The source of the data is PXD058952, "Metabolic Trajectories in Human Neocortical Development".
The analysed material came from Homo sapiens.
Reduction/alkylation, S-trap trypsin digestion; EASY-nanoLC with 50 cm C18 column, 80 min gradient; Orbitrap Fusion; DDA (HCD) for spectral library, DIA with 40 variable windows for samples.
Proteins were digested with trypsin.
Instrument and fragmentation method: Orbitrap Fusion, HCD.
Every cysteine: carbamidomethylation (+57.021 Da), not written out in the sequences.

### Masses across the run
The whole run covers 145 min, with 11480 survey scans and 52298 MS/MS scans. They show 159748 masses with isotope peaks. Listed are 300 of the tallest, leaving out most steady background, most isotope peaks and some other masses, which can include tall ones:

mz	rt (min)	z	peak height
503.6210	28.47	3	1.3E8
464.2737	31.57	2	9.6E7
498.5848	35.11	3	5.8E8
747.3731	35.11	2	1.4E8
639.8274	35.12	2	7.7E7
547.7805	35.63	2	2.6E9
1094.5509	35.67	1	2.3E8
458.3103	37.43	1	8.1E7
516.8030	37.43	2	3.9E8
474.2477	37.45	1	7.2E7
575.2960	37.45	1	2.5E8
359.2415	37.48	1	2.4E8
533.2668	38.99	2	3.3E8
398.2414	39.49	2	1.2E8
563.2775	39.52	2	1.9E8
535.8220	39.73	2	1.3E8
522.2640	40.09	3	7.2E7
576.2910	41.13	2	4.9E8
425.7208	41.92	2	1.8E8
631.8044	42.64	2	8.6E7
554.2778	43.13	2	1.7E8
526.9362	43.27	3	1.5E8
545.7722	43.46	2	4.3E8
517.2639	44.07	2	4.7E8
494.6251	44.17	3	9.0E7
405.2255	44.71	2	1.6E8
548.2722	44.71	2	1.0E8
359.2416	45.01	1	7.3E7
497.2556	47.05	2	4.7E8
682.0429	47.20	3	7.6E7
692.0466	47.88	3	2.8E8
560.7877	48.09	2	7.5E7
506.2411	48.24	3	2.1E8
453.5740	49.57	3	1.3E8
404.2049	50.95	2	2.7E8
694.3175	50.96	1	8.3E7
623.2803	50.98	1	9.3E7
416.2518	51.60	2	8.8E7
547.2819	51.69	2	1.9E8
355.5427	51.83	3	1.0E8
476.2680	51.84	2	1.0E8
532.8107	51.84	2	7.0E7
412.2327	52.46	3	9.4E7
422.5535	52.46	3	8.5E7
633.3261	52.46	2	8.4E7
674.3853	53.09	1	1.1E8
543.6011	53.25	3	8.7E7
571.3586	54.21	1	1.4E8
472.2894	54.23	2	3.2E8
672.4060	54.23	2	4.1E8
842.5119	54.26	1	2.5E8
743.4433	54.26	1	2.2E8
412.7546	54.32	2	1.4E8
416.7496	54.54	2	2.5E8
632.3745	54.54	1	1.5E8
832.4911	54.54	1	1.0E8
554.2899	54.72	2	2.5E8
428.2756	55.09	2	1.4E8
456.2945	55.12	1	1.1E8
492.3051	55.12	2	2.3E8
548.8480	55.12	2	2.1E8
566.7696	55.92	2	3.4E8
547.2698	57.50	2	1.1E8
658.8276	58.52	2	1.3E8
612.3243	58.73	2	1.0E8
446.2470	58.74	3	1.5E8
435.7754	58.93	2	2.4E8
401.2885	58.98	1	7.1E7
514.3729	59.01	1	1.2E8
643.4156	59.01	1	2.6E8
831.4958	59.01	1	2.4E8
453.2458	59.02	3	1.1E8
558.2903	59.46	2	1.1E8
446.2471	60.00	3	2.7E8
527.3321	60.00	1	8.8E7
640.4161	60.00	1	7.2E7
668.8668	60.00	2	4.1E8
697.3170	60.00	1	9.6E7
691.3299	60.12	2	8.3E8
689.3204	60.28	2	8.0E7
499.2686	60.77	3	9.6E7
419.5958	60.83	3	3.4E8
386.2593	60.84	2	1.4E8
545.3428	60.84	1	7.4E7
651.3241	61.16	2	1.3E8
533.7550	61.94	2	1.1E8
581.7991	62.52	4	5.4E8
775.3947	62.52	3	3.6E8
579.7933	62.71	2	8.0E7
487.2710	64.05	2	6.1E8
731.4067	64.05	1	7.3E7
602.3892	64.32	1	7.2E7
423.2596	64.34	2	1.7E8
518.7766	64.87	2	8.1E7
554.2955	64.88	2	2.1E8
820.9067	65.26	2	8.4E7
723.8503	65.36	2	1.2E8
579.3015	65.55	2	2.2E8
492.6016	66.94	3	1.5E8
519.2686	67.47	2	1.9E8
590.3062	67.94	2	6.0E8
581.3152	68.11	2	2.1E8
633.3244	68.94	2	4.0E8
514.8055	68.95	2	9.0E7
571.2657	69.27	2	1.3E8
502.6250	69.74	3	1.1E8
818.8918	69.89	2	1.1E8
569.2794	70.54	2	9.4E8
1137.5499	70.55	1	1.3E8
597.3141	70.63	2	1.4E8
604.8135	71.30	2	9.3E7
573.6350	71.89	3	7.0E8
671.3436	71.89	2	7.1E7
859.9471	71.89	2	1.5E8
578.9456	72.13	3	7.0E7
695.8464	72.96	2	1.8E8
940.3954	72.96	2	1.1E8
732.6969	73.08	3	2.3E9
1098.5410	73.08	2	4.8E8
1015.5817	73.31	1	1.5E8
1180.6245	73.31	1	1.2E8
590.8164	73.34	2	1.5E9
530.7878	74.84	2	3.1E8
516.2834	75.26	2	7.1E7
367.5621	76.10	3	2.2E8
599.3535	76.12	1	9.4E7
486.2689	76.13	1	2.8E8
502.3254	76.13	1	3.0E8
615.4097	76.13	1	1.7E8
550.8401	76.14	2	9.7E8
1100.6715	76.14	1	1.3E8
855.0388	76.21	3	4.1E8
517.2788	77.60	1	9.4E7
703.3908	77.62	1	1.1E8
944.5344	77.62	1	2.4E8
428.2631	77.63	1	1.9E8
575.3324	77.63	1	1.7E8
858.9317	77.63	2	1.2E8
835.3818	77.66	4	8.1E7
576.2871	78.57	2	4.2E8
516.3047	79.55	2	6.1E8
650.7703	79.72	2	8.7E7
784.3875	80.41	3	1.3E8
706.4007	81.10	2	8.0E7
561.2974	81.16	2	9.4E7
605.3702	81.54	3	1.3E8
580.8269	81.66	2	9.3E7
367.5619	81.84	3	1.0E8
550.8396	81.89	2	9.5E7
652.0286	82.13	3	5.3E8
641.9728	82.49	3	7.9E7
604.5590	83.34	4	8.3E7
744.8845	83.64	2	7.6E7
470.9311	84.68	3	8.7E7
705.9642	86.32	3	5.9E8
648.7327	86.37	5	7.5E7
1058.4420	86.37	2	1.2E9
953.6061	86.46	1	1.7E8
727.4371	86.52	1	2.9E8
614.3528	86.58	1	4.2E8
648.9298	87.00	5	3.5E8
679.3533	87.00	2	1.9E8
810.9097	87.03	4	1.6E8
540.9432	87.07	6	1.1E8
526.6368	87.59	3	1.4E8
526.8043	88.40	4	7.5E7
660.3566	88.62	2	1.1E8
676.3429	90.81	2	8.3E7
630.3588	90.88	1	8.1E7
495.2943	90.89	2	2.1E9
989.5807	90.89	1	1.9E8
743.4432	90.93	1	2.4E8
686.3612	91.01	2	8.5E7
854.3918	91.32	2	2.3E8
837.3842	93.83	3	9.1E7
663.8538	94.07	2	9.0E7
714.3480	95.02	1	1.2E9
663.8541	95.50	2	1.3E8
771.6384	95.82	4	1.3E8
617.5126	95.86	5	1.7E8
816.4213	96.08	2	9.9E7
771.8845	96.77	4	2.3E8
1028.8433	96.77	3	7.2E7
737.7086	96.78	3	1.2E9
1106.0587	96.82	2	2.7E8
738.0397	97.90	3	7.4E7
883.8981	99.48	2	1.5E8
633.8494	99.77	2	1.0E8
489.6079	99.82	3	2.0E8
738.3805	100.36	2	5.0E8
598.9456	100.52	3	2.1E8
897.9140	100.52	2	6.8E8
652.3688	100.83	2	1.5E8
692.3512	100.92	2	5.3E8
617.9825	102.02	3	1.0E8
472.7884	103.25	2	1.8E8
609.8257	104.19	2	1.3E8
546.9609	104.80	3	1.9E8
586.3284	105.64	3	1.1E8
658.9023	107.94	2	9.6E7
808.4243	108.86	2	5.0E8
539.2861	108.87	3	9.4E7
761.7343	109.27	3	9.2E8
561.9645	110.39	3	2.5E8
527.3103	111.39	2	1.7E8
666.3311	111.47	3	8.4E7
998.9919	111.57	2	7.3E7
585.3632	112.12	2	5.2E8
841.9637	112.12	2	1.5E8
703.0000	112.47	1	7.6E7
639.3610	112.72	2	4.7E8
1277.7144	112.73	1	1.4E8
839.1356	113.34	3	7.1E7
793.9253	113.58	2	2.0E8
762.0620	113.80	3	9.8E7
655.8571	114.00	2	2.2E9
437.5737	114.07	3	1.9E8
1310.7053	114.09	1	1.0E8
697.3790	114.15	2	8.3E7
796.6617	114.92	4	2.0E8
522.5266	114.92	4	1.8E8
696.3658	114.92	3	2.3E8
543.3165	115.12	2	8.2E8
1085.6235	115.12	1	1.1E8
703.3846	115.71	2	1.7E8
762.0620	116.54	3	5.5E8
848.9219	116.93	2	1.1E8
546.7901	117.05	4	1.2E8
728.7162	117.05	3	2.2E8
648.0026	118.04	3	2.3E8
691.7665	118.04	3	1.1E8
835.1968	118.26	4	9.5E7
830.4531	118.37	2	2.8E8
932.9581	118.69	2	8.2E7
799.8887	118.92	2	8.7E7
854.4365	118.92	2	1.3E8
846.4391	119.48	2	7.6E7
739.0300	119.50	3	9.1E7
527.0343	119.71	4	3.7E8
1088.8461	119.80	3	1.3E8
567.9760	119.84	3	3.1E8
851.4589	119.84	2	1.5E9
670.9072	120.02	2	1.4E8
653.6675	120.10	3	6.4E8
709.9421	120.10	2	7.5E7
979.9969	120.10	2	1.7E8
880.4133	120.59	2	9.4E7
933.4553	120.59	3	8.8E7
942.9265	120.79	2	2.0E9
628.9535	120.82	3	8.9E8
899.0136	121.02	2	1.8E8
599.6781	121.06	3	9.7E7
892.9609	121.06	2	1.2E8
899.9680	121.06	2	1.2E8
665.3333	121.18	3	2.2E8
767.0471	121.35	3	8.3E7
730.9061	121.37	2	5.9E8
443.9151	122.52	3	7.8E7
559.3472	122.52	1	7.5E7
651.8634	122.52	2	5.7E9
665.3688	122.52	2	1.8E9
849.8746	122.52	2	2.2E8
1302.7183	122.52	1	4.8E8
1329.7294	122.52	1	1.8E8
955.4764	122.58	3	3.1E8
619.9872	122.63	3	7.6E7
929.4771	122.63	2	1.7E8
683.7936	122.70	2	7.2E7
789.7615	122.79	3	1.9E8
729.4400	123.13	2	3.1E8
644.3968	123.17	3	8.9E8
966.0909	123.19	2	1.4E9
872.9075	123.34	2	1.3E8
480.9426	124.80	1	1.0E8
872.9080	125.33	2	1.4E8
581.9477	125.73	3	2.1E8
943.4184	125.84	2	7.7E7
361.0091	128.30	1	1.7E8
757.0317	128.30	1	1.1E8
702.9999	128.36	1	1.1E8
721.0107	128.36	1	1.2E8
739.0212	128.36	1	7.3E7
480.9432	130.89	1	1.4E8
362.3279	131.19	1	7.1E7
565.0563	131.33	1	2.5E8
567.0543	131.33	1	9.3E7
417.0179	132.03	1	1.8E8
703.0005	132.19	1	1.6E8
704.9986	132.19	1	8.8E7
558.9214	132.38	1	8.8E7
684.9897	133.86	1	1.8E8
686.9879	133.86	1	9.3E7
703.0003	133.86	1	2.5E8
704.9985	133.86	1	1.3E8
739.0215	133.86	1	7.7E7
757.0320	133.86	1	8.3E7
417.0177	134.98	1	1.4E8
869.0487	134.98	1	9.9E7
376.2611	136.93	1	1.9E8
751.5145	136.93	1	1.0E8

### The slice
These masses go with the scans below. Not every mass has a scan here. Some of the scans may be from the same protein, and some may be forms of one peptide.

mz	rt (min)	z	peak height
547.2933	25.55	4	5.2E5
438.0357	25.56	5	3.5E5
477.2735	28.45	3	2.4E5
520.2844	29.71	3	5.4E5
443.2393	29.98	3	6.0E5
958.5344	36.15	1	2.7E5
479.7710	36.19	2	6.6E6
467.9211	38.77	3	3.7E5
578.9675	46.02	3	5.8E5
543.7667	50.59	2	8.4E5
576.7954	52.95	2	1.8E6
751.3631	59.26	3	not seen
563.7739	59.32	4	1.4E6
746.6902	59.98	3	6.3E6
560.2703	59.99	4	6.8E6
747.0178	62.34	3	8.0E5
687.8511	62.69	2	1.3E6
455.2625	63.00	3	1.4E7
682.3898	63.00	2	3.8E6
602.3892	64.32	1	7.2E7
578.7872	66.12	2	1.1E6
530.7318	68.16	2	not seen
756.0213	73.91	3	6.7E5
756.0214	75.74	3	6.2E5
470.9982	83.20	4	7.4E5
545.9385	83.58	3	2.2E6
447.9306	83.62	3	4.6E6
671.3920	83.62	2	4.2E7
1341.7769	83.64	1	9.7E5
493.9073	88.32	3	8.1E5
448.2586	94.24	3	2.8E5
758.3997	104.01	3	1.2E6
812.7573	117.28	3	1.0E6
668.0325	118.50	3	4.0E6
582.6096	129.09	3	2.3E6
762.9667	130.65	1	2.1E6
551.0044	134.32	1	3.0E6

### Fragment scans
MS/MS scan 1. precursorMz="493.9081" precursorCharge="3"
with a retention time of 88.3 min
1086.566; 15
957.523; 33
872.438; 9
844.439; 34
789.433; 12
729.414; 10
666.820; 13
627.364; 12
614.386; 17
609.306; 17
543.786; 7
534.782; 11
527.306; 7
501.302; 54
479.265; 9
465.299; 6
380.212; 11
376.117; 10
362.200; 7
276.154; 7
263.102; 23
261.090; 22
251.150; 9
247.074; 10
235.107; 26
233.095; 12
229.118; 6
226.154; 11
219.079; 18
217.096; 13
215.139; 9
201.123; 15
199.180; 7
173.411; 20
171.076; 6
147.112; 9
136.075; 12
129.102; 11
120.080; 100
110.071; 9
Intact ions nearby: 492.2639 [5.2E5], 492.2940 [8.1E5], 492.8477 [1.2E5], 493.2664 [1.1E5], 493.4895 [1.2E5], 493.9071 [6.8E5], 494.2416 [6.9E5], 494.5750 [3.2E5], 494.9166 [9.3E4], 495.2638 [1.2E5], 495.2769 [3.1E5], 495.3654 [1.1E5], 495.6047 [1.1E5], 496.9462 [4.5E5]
Top candidate: FDMELDDLPKEK, 0.99
Protein: Mitogen-activated protein kinase 1 (MAPK1, P28482)
Interpreted peaks: y1 = 147.112 | y2 = 276.154 | y4 = 501.302 | y5 = 614.386 | y6 = 729.414 | y7 = 844.439 | y8 = 957.523 | y8 2+ = 479.265 | y9 = 1086.566 | y9 2+ = 543.786 | y10 2+ = 609.306 | y11 2+ = 666.820 | b2 = 263.102 | y1-H2O = 129.102 | y9-H2O 2+ = 534.782 | a2 = 235.107 | int LD-CO = 201.123 | int DM-CO = 219.079 | int PK = 226.154 | int LD = 229.118 | int ME-CO = 233.095 | int DM = 247.074 | int ME = 261.090 | int DME = 376.117 | F immonium = 120.080

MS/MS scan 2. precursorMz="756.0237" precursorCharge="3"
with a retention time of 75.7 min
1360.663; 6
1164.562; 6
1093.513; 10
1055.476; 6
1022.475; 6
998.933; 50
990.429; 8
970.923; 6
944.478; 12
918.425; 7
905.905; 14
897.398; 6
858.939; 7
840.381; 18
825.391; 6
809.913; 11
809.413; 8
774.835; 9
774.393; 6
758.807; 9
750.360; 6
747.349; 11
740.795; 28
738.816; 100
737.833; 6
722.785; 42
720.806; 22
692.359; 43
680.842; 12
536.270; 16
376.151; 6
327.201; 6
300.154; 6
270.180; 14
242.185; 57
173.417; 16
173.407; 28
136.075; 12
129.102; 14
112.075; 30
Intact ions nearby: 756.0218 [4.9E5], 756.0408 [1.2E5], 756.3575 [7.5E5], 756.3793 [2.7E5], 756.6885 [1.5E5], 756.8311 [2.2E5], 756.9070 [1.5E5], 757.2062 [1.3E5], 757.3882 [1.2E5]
Top candidate: K[Formyl]LGEMWNNTAADDKQPYEK, 0.90
Protein: High mobility group protein B1 (HMGB1, P09429)
Interpreted peaks: y4 = 536.270 | y8 = 1022.475 | y9 = 1093.513 | y13 2+ = 747.349 | y14 2+ = 840.381 | y15 2+ = 905.905 | y17 2+ = 998.933 | y18 2+ = 1055.476 | b2 = 270.180 | b3 = 327.201 | y15-NH3 2+ = 897.398 | y17-NH3 2+ = 990.429 | a1 = 129.102 | a2 = 242.185 | int LGE = 300.154 | Y immonium = 136.075

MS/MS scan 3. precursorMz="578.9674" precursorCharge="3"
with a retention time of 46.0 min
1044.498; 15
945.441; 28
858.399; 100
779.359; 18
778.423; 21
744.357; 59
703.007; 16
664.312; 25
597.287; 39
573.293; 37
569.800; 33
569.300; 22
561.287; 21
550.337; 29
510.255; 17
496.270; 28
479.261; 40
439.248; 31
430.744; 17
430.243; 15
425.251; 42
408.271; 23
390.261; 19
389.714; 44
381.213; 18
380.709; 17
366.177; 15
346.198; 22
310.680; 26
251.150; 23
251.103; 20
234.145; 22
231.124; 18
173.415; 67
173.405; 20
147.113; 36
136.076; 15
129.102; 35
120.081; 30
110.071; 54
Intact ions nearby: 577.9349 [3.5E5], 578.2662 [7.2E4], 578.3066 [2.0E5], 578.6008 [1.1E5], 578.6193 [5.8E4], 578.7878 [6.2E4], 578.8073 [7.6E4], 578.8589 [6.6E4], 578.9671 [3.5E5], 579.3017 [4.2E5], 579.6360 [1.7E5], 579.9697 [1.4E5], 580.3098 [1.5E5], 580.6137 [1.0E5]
Top candidate: KK[Methyl]HPDASVNFSEFSK, 0.70; K[Methyl]KHPDASVNFSEFSK, 0.20
The fragments leave the site open.
Protein: High mobility group protein B1 (HMGB1, P09429)
Interpreted peaks under the best match: y1 = 147.113 | y2 = 234.145 | y3 = 381.213 | y4 = 510.255 | y5 = 597.287 | y6 = 744.357 | y7 = 858.399 | y9 = 1044.498 | y12 2+ = 664.312 | b3 = 408.271 | b5 2+ = 310.680 | b6 2+ = 346.198 | b7 = 778.423 | b7 2+ = 389.714 | b8 2+ = 439.248 | b9 2+ = 496.270 | b10 2+ = 569.800 | y1-H2O = 129.102 | b3-H2O = 390.261 | b7-H2O 2+ = 380.709 | b8-H2O 2+ = 430.243 | b10-NH3 2+ = 561.287 | parent-NH3 3+ = 573.293 | H immonium = 110.071 | F immonium = 120.081

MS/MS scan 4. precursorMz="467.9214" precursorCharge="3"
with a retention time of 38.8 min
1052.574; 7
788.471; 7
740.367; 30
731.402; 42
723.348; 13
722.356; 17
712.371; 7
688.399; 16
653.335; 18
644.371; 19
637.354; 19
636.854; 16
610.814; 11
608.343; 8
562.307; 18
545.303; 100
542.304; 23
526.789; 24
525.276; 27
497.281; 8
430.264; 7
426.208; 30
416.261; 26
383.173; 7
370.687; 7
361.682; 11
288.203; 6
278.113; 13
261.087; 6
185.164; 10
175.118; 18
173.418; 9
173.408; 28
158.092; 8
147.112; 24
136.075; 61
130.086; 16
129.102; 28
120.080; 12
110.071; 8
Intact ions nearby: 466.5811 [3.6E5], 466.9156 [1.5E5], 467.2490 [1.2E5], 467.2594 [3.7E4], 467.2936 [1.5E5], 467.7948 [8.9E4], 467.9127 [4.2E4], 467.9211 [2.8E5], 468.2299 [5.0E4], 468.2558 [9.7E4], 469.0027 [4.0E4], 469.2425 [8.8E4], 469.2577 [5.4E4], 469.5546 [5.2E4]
Top candidate: EGTRVQSVEQIR, 0.99
Protein: C-terminal-binding protein 1 (CTBP1, Q13363) (or a close relative)
Interpreted peaks: y1 = 175.118 | y2 = 288.203 | y3 = 416.261 | y4 = 545.303 | y5 = 644.371 | y6 = 731.402 | y10 2+ = 608.343 | y11 2+ = 636.854 | y1-NH3 = 158.092 | b4-H2O = 426.208 | b5-H2O = 525.276 | b6-H2O = 653.335 | b7-H2O = 740.367 | b7-H2O 2+ = 370.687 | y11 2+ iso1 = 637.354

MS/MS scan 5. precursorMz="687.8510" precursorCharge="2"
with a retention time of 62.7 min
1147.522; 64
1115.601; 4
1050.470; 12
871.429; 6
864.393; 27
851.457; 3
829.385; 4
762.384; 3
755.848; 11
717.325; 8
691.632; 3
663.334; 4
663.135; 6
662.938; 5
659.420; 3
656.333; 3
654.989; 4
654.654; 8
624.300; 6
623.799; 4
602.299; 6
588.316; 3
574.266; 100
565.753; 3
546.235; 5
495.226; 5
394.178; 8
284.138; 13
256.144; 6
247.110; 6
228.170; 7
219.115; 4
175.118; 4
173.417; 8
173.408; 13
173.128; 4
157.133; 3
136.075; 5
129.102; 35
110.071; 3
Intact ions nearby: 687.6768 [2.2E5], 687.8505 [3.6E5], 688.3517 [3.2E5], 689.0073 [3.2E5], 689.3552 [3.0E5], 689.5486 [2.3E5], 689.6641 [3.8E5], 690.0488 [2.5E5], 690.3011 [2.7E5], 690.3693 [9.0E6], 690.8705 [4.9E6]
Top candidate: KVPWFDQQNGR, 0.99
Protein: Histone H1.10 (H1-10, Q92522)
Interpreted peaks: y1 = 175.118 | y5 = 602.299 | y6 = 717.325 | y7 = 864.393 | y8 = 1050.470 | y9 = 1147.522 | y9 2+ = 574.266 | y10 2+ = 623.799 | b2 = 228.170 | y9-NH3 2+ = 565.753 | int PW-CO = 256.144 | int PW = 284.138 | int PWFD = 546.235 | y10 2+ iso1 = 624.300

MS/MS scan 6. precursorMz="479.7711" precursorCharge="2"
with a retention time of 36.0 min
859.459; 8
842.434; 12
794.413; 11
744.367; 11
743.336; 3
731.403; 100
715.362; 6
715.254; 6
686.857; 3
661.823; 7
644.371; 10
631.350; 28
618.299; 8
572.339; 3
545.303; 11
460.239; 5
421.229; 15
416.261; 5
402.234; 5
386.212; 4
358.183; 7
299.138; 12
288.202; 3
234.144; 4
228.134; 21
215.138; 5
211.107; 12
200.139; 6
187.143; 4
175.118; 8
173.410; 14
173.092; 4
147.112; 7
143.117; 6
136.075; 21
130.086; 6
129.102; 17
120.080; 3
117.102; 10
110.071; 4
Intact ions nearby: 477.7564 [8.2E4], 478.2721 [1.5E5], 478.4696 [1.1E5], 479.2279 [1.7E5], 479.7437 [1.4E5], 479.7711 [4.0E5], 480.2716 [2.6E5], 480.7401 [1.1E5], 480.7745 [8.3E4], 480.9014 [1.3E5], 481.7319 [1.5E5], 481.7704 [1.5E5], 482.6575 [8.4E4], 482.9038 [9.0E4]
Against scan 4, this peptide measures about 443.21 Da lighter. Recurring here: scan 4's y1, y2, y3, y4, y5 and y6.
Top candidate: VQSVEQIR, 0.99
Protein: C-terminal-binding protein 1 (CTBP1, Q13363) (or a close relative)
Interpreted peaks: y1 = 175.118 | y2 = 288.202 | y3 = 416.261 | y4 = 545.303 | y5 = 644.371 | y6 = 731.403 | y7 = 859.459 | b2 = 228.134 | y7-NH3 = 842.434 | y7-H2O 2+ = 421.229 | b2-NH3 = 211.107 | a2 = 200.139

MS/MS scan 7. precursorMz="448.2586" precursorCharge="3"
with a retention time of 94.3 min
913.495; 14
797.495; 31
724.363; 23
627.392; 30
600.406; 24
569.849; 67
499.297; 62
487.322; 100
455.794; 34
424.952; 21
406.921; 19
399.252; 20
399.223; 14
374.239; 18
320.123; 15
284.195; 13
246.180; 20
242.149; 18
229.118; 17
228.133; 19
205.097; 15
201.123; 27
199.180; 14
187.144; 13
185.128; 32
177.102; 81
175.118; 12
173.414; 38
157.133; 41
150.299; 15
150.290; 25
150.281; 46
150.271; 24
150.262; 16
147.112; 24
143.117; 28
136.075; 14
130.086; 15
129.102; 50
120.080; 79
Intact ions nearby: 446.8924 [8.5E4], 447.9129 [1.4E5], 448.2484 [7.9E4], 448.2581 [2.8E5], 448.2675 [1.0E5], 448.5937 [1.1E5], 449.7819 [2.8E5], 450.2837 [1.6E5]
Top candidate: ALVQN[Deamidated]DTLLQVK, 0.75; ALVQ[Deamidated]NDTLLQVK, 0.20
The fragments leave the site open.
Protein: Histone H1.10 (H1-10, Q92522)
Interpreted peaks under the best match: y1 = 147.112 | y2 = 246.180 | y3 = 374.239 | y4 = 487.322 | y5 = 600.406 | b2 = 185.128 | b3 = 284.195 | y1-H2O = 129.102 | y1-NH3 = 130.086 | y8-H2O = 913.495 | a2 = 157.133

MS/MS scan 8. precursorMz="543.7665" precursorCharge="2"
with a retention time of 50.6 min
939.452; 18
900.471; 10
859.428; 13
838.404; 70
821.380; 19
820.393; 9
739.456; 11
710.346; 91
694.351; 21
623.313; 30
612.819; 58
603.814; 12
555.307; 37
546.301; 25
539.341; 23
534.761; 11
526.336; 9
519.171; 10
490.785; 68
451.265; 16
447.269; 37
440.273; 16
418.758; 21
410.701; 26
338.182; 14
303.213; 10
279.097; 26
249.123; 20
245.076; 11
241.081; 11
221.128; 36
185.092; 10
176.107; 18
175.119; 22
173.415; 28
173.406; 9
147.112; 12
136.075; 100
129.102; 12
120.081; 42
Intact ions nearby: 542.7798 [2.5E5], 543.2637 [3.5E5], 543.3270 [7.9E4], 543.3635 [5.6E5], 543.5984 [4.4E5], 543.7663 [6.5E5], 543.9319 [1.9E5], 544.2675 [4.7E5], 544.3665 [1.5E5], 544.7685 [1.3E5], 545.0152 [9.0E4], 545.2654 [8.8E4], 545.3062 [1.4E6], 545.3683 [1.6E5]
Top candidate: FTQSGDLYR, 0.99
Protein: Zinc finger and BTB domain-containing protein 18 (ZBTB18, Q99592) (or a close relative)
Interpreted peaks: y1 = 175.119 | y2 = 338.182 | y3 = 451.265 | y5 = 623.313 | y6 = 710.346 | y7 = 838.404 | y8 = 939.452 | b2 = 249.123 | y7-H2O = 820.393 | y7-NH3 = 821.380 | y7-H2O 2+ = 410.701 | a2 = 221.128 | parent-H2O 2+ = 534.761 | F immonium = 120.081 | Y immonium = 136.075

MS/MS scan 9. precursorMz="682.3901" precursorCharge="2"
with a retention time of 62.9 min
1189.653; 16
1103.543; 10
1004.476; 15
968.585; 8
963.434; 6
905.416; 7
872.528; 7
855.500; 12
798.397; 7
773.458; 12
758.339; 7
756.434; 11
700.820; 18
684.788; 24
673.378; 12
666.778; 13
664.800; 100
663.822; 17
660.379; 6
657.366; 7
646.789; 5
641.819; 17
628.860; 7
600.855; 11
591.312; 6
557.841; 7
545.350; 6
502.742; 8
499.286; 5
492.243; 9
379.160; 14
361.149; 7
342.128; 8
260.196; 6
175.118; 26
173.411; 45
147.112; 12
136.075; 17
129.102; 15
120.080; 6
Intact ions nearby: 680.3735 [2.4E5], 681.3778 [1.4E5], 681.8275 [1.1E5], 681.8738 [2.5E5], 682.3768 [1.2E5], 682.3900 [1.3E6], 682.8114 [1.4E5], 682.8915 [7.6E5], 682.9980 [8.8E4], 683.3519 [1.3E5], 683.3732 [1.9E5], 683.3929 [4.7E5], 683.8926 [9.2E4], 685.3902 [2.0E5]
Top candidate: YSQLVVETIRR, 0.99
Protein: Histone H1.10 (H1-10, Q92522)
Interpreted peaks: y1 = 175.118 | y4 = 545.350 | y6 = 773.458 | y7 = 872.528 | y10 2+ = 600.855 | b3 = 379.160 | b4 = 492.243 | b5 = 591.312 | b10 = 1189.653 | y5-NH3 = 657.366 | y6-NH3 = 756.434 | y7-NH3 = 855.500 | y8-NH3 = 968.585 | b3-H2O = 361.149 | parent-H2O 2+ = 673.378 | Y immonium = 136.075

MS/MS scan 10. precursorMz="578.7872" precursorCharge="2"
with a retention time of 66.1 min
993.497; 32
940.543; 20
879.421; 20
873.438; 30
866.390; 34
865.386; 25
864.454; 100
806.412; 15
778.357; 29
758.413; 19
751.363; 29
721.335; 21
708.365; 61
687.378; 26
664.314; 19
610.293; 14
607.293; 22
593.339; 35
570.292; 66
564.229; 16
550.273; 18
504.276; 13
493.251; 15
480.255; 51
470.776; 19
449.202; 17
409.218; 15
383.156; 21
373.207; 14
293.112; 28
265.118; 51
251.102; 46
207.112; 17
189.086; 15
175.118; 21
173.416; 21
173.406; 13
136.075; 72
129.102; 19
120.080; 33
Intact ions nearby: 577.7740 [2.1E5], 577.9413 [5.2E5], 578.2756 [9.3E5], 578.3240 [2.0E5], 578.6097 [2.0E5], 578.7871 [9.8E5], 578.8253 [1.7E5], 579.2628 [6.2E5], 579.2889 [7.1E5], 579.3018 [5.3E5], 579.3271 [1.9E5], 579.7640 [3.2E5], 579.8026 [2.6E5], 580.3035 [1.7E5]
Top candidate: YEK[Formyl]DIAAYR, 0.90
Protein: High mobility group protein B1 (HMGB1, P09429) (or a close relative)
Interpreted peaks: y1 = 175.118 | y3 = 409.218 | y4 = 480.255 | y5 = 593.339 | y6 = 708.365 | y7 = 864.454 | y8 = 993.497 | b2 = 293.112 | b3 = 449.202 | b4 = 564.229 | a2 = 265.118 | Y immonium = 136.075

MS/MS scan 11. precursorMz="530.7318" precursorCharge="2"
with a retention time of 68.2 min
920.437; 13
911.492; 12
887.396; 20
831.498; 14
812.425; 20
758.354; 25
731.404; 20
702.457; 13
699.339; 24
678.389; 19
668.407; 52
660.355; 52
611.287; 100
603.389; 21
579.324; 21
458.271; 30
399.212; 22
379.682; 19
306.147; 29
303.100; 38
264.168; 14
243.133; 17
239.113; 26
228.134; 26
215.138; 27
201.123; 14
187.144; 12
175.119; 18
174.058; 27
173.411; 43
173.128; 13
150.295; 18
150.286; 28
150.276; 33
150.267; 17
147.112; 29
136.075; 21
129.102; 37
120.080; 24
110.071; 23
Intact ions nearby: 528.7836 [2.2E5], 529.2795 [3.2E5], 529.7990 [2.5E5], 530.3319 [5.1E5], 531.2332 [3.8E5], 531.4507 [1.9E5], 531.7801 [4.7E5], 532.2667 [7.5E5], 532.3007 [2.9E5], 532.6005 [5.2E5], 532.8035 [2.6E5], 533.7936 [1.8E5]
Top candidate: [Acetyl]-MEFPDHSR, 0.99
Protein: Zinc finger and BTB domain-containing protein 18 (ZBTB18, Q99592)
Interpreted peaks: y1 = 175.119 | y3 = 399.212 | y5 = 611.287 | y5 2+ = 306.147 | y6 = 758.354 | y6 2+ = 379.682 | y7 = 887.396 | b1 = 174.058 | b2 = 303.100 | H immonium = 110.071 | F immonium = 120.080

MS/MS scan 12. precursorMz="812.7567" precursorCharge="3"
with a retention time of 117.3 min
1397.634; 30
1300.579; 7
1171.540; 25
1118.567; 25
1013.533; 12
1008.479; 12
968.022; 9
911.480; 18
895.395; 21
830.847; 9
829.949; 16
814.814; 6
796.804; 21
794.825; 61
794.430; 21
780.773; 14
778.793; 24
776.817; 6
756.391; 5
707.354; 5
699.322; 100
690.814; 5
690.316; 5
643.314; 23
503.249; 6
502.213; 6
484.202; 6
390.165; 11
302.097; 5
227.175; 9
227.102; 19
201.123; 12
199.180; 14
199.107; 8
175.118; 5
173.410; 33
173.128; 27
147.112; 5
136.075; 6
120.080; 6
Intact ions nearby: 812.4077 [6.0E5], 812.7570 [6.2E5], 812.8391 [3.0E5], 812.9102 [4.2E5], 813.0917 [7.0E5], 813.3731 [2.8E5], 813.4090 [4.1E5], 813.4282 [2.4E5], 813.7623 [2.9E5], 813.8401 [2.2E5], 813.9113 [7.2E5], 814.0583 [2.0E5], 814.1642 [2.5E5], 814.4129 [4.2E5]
Top candidate: SIN[Deamidated]GELYAPLQHVSAVLPGGAADR, 0.85
Protein: Sorting nexin-27 (SNX27, Q96L92)
Interpreted peaks: y1 = 175.118 | y7 = 643.314 | y8 = 756.391 | y11 = 1013.533 | y16 2+ = 794.430 | y17 2+ = 829.949 | y18 2+ = 911.480 | y19 2+ = 968.022 | y22 2+ = 1118.567 | b2 = 201.123 | b5 = 502.213 | b5-H2O = 484.202 | a2 = 173.128 | int N[Deamidated]GE = 302.097 | Y immonium = 136.075

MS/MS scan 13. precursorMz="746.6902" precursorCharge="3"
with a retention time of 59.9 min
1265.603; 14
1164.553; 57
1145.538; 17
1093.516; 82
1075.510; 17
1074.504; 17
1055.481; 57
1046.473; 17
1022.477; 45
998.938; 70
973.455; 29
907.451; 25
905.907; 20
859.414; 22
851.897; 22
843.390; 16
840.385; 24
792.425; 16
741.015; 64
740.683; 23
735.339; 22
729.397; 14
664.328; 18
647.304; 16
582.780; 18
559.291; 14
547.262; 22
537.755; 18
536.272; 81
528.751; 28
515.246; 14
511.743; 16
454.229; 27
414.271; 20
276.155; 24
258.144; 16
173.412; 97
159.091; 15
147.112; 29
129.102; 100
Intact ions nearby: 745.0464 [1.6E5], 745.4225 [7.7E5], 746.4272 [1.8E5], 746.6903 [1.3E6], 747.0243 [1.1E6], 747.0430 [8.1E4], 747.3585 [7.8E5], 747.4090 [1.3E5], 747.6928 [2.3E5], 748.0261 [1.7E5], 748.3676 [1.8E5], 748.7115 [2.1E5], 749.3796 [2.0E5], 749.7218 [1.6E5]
Relative to scan 2, this peptide measures about 28.00 Da lighter. The peaks in common include scan 2's y4, y8, y9, y14 2+, y15 2+, y17 2+ and y18 2+.
Top candidate: KLGEMWNNTAADDKQPYEK, 0.99
Protein: High mobility group protein B1 (HMGB1, P09429)
Interpreted peaks: y1 = 147.112 | y2 = 276.155 | y4 = 536.272 | y5 = 664.328 | y6 = 792.425 | y7 = 907.451 | y7 2+ = 454.229 | y8 = 1022.477 | y8 2+ = 511.743 | y9 = 1093.516 | y9 2+ = 547.262 | y10 = 1164.553 | y10 2+ = 582.780 | y11 = 1265.603 | y14 2+ = 840.385 | y15 2+ = 905.907 | y17 2+ = 998.938 | y18 2+ = 1055.481 | b5 = 559.291 | b7 = 859.414 | b8 = 973.455 | b9 = 1074.504 | b9 2+ = 537.755 | b10 = 1145.538 | b15 2+ = 851.897 | b18 2+ = 1046.473 | y1-H2O = 129.102 | y2-H2O = 258.144 | y5-NH3 = 647.304 | y9-H2O = 1075.510 | b9-H2O 2+ = 528.751 | b15-NH3 2+ = 843.390 | parent-H2O 3+ = 740.683 | parent-NH3 3+ = 741.015 | W immonium = 159.091

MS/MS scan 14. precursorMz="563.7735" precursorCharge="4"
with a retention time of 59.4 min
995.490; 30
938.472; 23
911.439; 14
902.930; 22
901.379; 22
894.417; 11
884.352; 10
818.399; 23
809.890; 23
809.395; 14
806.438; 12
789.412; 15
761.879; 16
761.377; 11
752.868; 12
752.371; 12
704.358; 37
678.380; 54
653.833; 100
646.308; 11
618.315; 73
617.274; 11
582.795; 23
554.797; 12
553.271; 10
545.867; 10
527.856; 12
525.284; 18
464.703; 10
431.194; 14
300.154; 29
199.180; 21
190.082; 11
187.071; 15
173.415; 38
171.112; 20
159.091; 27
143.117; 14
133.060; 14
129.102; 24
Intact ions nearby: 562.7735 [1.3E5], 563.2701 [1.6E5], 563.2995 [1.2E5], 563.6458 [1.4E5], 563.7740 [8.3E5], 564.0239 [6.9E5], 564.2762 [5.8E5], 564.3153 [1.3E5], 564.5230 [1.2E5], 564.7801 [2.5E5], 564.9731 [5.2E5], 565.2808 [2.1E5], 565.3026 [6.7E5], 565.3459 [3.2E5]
Top candidate: LGEMWNNTAADDKQPYEK[Methyl]K, 0.70; LGEMWNNTAADDKQPYE[Methyl]KK, 0.10; LGEMWNNTAADDKQPYEKK[Methyl], 0.05
The fragments leave the site open.
Protein: High mobility group protein B1 (HMGB1, P09429)
Interpreted peaks under the best match: y5 = 678.380 | y6 = 806.438 | y8 2+ = 525.284 | y9 2+ = 582.795 | y10 2+ = 618.315 | y11 2+ = 653.833 | y12 2+ = 704.358 | y13 2+ = 761.377 | y14 2+ = 818.399 | y15 2+ = 911.439 | b2 = 171.112 | b3 = 300.154 | b4 = 431.194 | b5 = 617.274 | y1-H2O = 129.102 | y6-NH3 = 789.412 | y13-H2O 2+ = 752.371 | y13-NH3 2+ = 752.868 | y14-H2O 2+ = 809.395 | y14-NH3 2+ = 809.890 | y15-NH3 2+ = 902.930 | a2 = 143.117 | int GE = 187.071 | W immonium = 159.091 | y13 2+ iso1 = 761.879

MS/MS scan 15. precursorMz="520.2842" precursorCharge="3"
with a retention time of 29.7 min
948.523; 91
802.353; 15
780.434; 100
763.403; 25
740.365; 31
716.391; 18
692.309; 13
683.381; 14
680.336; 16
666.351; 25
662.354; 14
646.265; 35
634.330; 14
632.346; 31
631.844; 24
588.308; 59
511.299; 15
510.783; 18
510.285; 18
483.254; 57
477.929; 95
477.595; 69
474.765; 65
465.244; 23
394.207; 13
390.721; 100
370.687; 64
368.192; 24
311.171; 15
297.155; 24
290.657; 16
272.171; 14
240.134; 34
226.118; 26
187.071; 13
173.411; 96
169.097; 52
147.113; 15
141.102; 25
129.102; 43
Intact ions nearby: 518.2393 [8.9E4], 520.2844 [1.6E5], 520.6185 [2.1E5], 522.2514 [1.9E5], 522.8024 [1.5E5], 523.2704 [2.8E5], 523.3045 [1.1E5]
Top candidate: GAPAAATAPAPTAHK[Formyl]AK, 0.85
Protein: Histone H1.10 (H1-10, Q92522)
Interpreted peaks: y1 = 147.113 | y4 = 511.299 | y6 = 683.381 | y7 = 780.434 | y7 2+ = 390.721 | y9 = 948.523 | y9 2+ = 474.765 | y10 2+ = 510.285 | y13 2+ = 631.844 | y15 3+ = 477.595 | b3 = 226.118 | b4 = 297.155 | b5 = 368.192 | y1-H2O = 129.102 | y6-NH3 = 666.351 | y7-NH3 = 763.403 | int APA = 240.134 | int APAA = 311.171 | int PAAATA = 483.254 | int PTAHK[Formyl]A = 634.330 | y15 3+ iso1 = 477.929 | y10 2+ iso1 = 510.783 | y13 2+ iso1 = 632.346

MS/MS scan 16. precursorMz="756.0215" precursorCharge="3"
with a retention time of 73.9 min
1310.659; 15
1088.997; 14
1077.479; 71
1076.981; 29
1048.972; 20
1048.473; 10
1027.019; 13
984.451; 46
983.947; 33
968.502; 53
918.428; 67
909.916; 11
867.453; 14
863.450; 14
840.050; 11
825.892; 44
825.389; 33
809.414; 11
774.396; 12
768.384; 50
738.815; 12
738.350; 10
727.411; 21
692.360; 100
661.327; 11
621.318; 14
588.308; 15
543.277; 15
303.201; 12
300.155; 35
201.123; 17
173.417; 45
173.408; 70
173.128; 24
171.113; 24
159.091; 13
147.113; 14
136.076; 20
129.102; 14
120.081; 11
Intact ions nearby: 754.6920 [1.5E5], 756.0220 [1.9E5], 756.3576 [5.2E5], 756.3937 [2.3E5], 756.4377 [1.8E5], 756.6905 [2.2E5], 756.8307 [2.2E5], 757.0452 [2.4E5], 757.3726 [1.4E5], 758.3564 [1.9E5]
Top candidate: LGEMWNNTAADDKQPYEK[Formyl]K, 0.90
Protein: High mobility group protein B1 (HMGB1, P09429)
Interpreted peaks: y1 = 147.113 | y2 = 303.201 | y5 = 692.360 | y14 2+ = 825.389 | y15 2+ = 918.428 | y16 2+ = 983.947 | y17 2+ = 1048.473 | y18 2+ = 1076.981 | b2 = 171.113 | b3 = 300.155 | y1-H2O = 129.102 | y15-NH3 2+ = 909.916 | Y immonium = 136.076 | W immonium = 159.091 | y14 2+ iso1 = 825.892 | y16 2+ iso1 = 984.451 | y17 2+ iso1 = 1048.972 | y18 2+ iso1 = 1077.479

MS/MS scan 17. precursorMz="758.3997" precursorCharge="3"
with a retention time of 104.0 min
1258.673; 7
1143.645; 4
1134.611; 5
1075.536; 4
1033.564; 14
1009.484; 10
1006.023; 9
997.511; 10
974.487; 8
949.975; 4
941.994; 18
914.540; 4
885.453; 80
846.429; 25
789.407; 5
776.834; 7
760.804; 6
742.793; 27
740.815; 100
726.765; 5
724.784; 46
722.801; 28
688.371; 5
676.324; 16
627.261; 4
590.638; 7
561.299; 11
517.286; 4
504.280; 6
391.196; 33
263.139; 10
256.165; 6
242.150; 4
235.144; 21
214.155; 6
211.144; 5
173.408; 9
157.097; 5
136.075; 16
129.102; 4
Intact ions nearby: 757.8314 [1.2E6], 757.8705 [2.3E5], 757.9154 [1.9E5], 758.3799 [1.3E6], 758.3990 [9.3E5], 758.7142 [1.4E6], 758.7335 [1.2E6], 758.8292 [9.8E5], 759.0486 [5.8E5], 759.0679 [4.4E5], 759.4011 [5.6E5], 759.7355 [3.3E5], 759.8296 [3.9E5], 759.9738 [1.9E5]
Top candidate: YVQLPADEVDTQLLQDAARK, 0.90
Protein: U6 snRNA-associated Sm-like protein LSm2 (LSM2, Q9Y333)
Interpreted peaks: y6 = 688.371 | y8 = 914.540 | y10 = 1143.645 | y11 = 1258.673 | y16 2+ = 885.453 | y17 2+ = 941.994 | y18 2+ = 1006.023 | b2 = 263.139 | b3 = 391.196 | b4 = 504.280 | y1-H2O = 129.102 | a2 = 235.144 | int PADEVD = 627.261 | Y immonium = 136.075

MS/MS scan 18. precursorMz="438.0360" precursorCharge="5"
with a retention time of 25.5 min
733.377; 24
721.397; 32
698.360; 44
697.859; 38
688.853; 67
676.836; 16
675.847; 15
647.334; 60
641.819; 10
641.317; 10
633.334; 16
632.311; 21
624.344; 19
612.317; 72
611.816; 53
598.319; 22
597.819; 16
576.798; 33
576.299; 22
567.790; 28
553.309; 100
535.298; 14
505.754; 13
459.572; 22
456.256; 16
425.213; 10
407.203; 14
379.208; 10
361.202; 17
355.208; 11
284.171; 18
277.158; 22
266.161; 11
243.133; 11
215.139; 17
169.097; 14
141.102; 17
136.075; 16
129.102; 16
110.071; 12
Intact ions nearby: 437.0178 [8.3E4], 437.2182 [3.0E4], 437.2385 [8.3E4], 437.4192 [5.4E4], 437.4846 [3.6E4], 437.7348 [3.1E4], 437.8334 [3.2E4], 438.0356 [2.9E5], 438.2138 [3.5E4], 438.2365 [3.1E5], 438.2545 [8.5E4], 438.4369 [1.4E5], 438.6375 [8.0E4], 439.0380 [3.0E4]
Top candidate: LEGGGERRGAPAAATAPAPTAHK, 0.99
Protein: Histone H1.10 (H1-10, Q92522)
Interpreted peaks: y2 = 284.171 | y3 = 355.208 | y4 = 456.256 | y5 = 553.309 | y5 2+ = 277.158 | y6 = 624.344 | y7 = 721.397 | y7 2+ = 361.202 | b2 = 243.133 | b12 2+ = 576.299 | b13 2+ = 611.816 | b14 2+ = 647.334 | b15 2+ = 697.859 | b16 2+ = 733.377 | y1-H2O = 129.102 | y2-H2O = 266.161 | y5-H2O = 535.298 | b12-NH3 2+ = 567.790 | b15-H2O 2+ = 688.853 | a2 = 215.139 | int AP-CO = 141.102 | int AP = 169.097 | int PTAH = 407.203 | H immonium = 110.071 | b13 2+ iso1 = 612.317 | b15 2+ iso1 = 698.360

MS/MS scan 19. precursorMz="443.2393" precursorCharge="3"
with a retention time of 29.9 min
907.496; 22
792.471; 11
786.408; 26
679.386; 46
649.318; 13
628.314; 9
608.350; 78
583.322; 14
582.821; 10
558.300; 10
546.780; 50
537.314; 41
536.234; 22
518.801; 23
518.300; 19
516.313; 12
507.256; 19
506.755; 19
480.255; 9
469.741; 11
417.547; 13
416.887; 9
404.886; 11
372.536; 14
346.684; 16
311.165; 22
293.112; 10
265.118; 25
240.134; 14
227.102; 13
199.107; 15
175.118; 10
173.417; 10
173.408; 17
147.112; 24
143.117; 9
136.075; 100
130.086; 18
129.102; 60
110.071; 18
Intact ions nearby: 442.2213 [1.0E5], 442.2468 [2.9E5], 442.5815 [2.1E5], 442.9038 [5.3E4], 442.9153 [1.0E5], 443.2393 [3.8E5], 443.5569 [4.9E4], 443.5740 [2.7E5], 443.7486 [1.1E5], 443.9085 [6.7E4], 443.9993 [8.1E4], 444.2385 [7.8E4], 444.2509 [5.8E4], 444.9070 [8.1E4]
Top candidate: YEKDIAAYRAK, 0.99
Protein: High mobility group protein B1 (HMGB1, P09429) (or a close relative)
Interpreted peaks: y1 = 147.112 | y4 = 537.314 | y5 = 608.350 | y6 = 679.386 | y7 = 792.471 | y8 = 907.496 | y9 2+ = 518.300 | y10 2+ = 582.821 | b2 = 293.112 | b4 = 536.234 | b5 = 649.318 | y1-H2O = 129.102 | y1-NH3 = 130.086 | b9-H2O 2+ = 546.780 | a2 = 265.118 | Y immonium = 136.075 | y9 2+ iso1 = 518.801 | y10 2+ iso1 = 583.322

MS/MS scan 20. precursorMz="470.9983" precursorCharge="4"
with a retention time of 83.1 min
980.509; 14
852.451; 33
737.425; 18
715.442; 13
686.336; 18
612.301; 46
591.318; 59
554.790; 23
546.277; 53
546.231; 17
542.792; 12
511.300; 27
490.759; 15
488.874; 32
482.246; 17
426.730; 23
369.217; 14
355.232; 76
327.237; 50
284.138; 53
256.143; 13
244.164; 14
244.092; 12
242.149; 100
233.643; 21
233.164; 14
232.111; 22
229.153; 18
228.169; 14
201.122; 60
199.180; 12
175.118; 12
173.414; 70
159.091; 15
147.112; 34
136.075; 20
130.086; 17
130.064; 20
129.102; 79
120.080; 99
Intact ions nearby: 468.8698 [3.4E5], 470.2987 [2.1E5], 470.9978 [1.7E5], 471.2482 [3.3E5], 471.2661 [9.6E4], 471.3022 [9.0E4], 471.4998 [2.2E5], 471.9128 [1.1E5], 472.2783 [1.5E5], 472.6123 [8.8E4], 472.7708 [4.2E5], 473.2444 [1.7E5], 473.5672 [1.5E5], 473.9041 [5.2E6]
Top candidate: KVPWFDQQN[Deamidated]GRTYLK, 0.99
Protein: Histone H1.10 (H1-10, Q92522)
Interpreted peaks: y1 = 147.112 | y6 = 737.425 | y6 2+ = 369.217 | y7 = 852.451 | y7 2+ = 426.730 | y8 = 980.509 | y8 2+ = 490.759 | y9 2+ = 554.790 | y10 2+ = 612.301 | b2 = 228.169 | b4 = 511.300 | y1-H2O = 129.102 | y1-NH3 = 130.086 | y8-NH3 2+ = 482.246 | y9-NH3 2+ = 546.277 | int PWFD = 546.231 | F immonium = 120.080 | Y immonium = 136.075 | W immonium = 159.091

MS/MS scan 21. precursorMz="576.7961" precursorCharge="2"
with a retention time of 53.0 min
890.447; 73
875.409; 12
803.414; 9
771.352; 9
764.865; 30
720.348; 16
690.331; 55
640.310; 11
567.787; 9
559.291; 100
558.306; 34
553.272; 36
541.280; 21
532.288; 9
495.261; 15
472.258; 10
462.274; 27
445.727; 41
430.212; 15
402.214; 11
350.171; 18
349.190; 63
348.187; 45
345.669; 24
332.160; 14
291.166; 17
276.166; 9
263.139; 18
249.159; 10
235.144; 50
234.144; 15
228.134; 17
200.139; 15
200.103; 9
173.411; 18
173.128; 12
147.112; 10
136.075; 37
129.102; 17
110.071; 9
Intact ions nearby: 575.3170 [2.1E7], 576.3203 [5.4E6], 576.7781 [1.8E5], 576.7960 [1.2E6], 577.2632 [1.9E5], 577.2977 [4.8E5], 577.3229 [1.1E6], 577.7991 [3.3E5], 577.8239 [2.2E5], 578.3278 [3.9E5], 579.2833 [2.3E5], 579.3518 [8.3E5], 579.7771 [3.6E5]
Top candidate: YVSIHSSGFR, 0.99
Protein: Spliceosome RNA helicase DDX39B (DDX39B, Q13838) (or a close relative)
Interpreted peaks: y5 = 553.272 | y6 = 690.331 | y6 2+ = 345.669 | y7 = 803.414 | y7 2+ = 402.214 | y8 = 890.447 | y8 2+ = 445.727 | y9 2+ = 495.261 | b2 = 263.139 | b3 = 350.171 | b3-H2O = 332.160 | a2 = 235.144 | parent-H2O 2+ = 567.787 | H immonium = 110.071 | Y immonium = 136.075

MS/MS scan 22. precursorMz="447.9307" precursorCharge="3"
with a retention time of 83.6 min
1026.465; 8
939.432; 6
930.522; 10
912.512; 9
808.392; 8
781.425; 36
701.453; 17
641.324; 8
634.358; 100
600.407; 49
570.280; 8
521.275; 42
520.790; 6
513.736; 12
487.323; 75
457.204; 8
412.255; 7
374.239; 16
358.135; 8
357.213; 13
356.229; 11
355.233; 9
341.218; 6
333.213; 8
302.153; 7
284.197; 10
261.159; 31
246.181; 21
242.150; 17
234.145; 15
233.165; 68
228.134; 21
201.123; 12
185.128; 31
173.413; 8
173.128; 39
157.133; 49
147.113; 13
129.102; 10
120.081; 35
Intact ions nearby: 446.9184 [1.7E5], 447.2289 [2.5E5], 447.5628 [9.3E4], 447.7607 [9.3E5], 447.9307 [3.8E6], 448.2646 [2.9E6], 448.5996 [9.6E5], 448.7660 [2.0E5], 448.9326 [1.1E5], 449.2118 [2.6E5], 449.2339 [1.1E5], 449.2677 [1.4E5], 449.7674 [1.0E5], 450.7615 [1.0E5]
Top candidate: ALVQNDTLLQVK, 0.99
Protein: Histone H1.10 (H1-10, Q92522)
Interpreted peaks: y1 = 147.113 | y2 = 246.181 | y3 = 374.239 | y4 = 487.323 | y5 = 600.407 | y6 = 701.453 | y8 = 930.522 | b2 = 185.128 | b3 = 284.197 | b4 = 412.255 | b6 = 641.324 | y1-H2O = 129.102 | y3-H2O = 356.229 | y3-NH3 = 357.213 | y8-H2O = 912.512 | y9-H2O 2+ = 520.790 | a2 = 157.133 | int VQ = 228.134 | int LQ = 242.150 | int LVQ = 341.218 | int LLQ = 355.233 | int QND = 358.135 | int VQND = 457.204

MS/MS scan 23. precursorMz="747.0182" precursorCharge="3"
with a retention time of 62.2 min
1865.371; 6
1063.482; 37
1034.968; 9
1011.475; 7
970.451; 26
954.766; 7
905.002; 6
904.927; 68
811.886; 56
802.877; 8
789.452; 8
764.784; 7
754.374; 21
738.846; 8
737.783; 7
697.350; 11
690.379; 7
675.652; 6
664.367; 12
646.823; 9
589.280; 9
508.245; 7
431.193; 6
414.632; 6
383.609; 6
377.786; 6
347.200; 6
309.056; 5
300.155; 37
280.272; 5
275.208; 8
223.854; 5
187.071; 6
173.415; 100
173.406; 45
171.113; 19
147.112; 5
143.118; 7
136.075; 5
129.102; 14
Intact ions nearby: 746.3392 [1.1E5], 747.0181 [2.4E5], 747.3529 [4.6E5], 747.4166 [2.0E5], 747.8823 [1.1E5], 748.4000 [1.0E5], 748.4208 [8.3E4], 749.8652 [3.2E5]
Compared with scan 16, the neutral mass is about 27.01 Da lighter. The peaks in common include scan 16's b2, b3 and y1. Shifted by that mass, divided by the ion's charge: that scan's y14 2+ to 811.886, y15 2+ to 904.927, y16 2+ to 970.451, y17 2+ to 1034.968, y18 2+ to 1063.482.
Top candidate: LGEMWN[Deamidated]NTAADDKQPYEKK, 0.95
Protein: High mobility group protein B1 (HMGB1, P09429)
Interpreted peaks: y1 = 147.112 | y2 = 275.208 | y5 = 664.367 | y11 2+ = 646.823 | y12 2+ = 697.350 | y13 2+ = 754.374 | y14 2+ = 811.886 | y15 2+ = 904.927 | y16 2+ = 970.451 | y17 2+ = 1034.968 | y18 2+ = 1063.482 | b2 = 171.113 | b3 = 300.155 | b4 = 431.193 | y1-H2O = 129.102 | y14-H2O 2+ = 802.877 | a2 = 143.118 | int GE = 187.071 | Y immonium = 136.075

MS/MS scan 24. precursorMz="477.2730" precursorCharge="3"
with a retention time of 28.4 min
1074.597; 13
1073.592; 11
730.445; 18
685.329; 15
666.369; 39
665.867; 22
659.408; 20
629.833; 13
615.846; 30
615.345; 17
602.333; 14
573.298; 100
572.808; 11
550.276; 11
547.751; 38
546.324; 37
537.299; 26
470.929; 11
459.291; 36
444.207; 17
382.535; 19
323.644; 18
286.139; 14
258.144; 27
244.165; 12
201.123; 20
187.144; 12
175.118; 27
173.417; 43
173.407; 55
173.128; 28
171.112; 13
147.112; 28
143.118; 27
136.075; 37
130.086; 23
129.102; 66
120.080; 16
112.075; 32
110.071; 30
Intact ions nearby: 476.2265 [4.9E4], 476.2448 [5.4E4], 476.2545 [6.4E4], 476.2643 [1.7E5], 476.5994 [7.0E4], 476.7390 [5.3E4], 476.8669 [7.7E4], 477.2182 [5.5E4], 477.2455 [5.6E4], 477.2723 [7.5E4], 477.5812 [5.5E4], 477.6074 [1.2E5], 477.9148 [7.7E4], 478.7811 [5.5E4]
Top candidate: VTK[Formyl]AGGSAALSPSKK, 0.90
Protein: Histone H1.10 (H1-10, Q92522)
Interpreted peaks: y1 = 147.112 | y4 = 459.291 | y5 = 546.324 | y6 = 659.408 | y7 = 730.445 | y12 = 1073.592 | y12 2+ = 537.299 | y13 2+ = 615.345 | y14 2+ = 665.867 | b2 = 201.123 | y1-H2O = 129.102 | y1-NH3 = 130.086 | a2 = 173.128 | y12 iso1 = 1074.597

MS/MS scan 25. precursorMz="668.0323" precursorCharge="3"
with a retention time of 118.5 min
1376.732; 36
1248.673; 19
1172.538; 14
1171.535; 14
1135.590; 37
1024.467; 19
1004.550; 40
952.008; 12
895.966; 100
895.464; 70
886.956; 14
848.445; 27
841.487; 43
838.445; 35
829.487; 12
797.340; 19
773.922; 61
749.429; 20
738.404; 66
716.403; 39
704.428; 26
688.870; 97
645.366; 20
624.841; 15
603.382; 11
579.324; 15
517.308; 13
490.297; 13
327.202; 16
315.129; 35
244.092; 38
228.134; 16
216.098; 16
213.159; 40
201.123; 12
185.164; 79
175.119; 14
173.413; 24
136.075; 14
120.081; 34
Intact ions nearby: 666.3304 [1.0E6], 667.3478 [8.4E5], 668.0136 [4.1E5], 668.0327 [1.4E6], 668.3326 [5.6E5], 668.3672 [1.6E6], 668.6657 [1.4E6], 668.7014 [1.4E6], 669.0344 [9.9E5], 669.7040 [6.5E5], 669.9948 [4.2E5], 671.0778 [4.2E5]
Top candidate: VLNEAVGALMYHTITLTR, 0.99
Protein: C-terminal-binding protein 1 (CTBP1, Q13363)
Interpreted peaks: y1 = 175.119 | y4 = 490.297 | y5 = 603.382 | y6 = 704.428 | y7 = 841.487 | y8 = 1004.550 | y9 = 1135.590 | y10 = 1248.673 | y10 2+ = 624.841 | y12 = 1376.732 | y12 2+ = 688.870 | y13 2+ = 738.404 | y14 2+ = 773.922 | y15 2+ = 838.445 | y16 2+ = 895.464 | y17 2+ = 952.008 | b2 = 213.159 | b3 = 327.202 | y16-NH3 2+ = 886.956 | a2 = 185.164 | int NE-CO = 216.098 | int LN = 228.134 | int NE = 244.092 | int NEA = 315.129 | Y immonium = 136.075 | y16 2+ iso1 = 895.966

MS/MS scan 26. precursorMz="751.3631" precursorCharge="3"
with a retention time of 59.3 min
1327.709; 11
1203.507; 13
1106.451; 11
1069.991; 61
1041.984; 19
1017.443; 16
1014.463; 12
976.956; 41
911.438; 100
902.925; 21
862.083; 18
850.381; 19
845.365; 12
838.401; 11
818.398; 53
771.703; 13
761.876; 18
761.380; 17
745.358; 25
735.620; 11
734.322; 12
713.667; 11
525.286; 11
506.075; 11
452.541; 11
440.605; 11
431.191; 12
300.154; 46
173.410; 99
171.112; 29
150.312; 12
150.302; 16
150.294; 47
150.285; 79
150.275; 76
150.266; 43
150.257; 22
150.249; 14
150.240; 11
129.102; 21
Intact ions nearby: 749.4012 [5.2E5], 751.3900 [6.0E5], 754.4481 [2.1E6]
Top candidate: none found

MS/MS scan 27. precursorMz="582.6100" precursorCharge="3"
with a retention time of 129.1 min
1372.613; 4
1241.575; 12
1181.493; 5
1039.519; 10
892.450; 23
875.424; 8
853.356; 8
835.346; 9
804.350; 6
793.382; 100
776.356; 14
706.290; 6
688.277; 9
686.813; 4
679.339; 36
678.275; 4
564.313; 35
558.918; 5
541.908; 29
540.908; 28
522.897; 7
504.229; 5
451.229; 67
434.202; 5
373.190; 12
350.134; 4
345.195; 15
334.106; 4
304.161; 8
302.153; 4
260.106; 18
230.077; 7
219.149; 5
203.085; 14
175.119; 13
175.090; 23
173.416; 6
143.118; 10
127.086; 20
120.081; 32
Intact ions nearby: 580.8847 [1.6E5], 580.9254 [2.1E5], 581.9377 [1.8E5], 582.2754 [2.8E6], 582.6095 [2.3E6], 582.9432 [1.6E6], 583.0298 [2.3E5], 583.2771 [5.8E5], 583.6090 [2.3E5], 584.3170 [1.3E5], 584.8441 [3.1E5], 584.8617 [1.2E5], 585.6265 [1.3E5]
Top candidate: FDIEMSMRGDIFER, 0.90
Protein: Neurolysin, mitochondrial (NLN, Q9BYT8)
Interpreted peaks: y1 = 175.119 | y2 = 304.161 | y3 = 451.229 | y4 = 564.313 | y5 = 679.339 | y10 = 1241.575 | y3-NH3 = 434.202 | F immonium = 120.081

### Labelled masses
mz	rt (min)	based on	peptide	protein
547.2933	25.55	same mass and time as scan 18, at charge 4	LEGGGERRGAPAAATAPAPTAHK	H1-10
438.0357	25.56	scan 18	LEGGGERRGAPAAATAPAPTAHK	H1-10
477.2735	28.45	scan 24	VTK[Formyl]AGGSAALSPSKK	H1-10
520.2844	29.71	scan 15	GAPAAATAPAPTAHK[Formyl]AK	H1-10
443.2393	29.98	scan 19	YEKDIAAYRAK	HMGB1 (or a close relative)
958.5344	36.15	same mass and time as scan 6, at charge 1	VQSVEQIR	CTBP1 (or a close relative)
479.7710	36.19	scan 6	VQSVEQIR	CTBP1 (or a close relative)
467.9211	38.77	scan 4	EGTRVQSVEQIR	CTBP1 (or a close relative)
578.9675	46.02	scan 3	KK[Methyl]HPDASVNFSEFSK (site uncertain)	HMGB1
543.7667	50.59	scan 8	FTQSGDLYR	ZBTB18 (or a close relative)
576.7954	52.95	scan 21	YVSIHSSGFR	DDX39B (or a close relative)
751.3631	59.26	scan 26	unlabelled	-
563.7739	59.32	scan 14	LGEMWNNTAADDKQPYEK[Methyl]K (site uncertain)	HMGB1
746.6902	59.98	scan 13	KLGEMWNNTAADDKQPYEK	HMGB1
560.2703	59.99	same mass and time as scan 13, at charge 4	KLGEMWNNTAADDKQPYEK	HMGB1
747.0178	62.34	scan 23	LGEMWN[Deamidated]NTAADDKQPYEKK	HMGB1
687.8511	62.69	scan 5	KVPWFDQQNGR	H1-10
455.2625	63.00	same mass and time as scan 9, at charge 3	YSQLVVETIRR	H1-10
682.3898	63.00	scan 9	YSQLVVETIRR	H1-10
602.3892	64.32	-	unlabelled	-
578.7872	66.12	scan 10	YEK[Formyl]DIAAYR	HMGB1 (or a close relative)
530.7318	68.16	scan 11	[Acetyl]-MEFPDHSR	ZBTB18
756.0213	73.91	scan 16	LGEMWNNTAADDKQPYEK[Formyl]K	HMGB1
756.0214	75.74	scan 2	K[Formyl]LGEMWNNTAADDKQPYEK	HMGB1
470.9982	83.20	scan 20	KVPWFDQQN[Deamidated]GRTYLK	H1-10
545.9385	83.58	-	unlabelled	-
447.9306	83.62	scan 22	ALVQNDTLLQVK	H1-10
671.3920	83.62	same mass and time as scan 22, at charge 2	ALVQNDTLLQVK	H1-10
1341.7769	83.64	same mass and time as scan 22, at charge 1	ALVQNDTLLQVK	H1-10
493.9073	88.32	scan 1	FDMELDDLPKEK	MAPK1
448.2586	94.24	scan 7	ALVQN[Deamidated]DTLLQVK (site uncertain)	H1-10
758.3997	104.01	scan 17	YVQLPADEVDTQLLQDAARK	LSM2
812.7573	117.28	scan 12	SIN[Deamidated]GELYAPLQHVSAVLPGGAADR	SNX27
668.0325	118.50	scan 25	VLNEAVGALMYHTITLTR	CTBP1
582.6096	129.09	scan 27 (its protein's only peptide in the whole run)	FDIEMSMRGDIFER	NLN (rests on one peptide)
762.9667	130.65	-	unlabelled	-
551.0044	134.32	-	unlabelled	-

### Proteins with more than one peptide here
- Scans 2, 3, 10, 13, 14, 16, 19 and 23: 5 peptides of High mobility group protein B1 (HMGB1, P09429). These scans cover residues 29-43, 128-147 and 155-165 of its 215 residues. 2 of the peptides could also come from a close relative.
- Scans 4, 6 and 25: 3 peptides of C-terminal-binding protein 1 (CTBP1, Q13363). These scans cover residues 66-83 and 152-163 of its 440 residues. 2 of the peptides could also come from a close relative.
- Scans 5, 7, 9, 15, 18, 20, 22 and 24: 7 peptides of Histone H1.10 (H1-10, Q92522). These scans cover residues 21-35, 48-58, 76-90, 95-106 and 121-145 of its 213 residues.
- Scans 8 and 11: 2 peptides of Zinc finger and BTB domain-containing protein 18 (ZBTB18, Q99592). These scans cover residues 1-8 and 475-483 of its 522 residues. 1 of the peptides could also come from a close relative.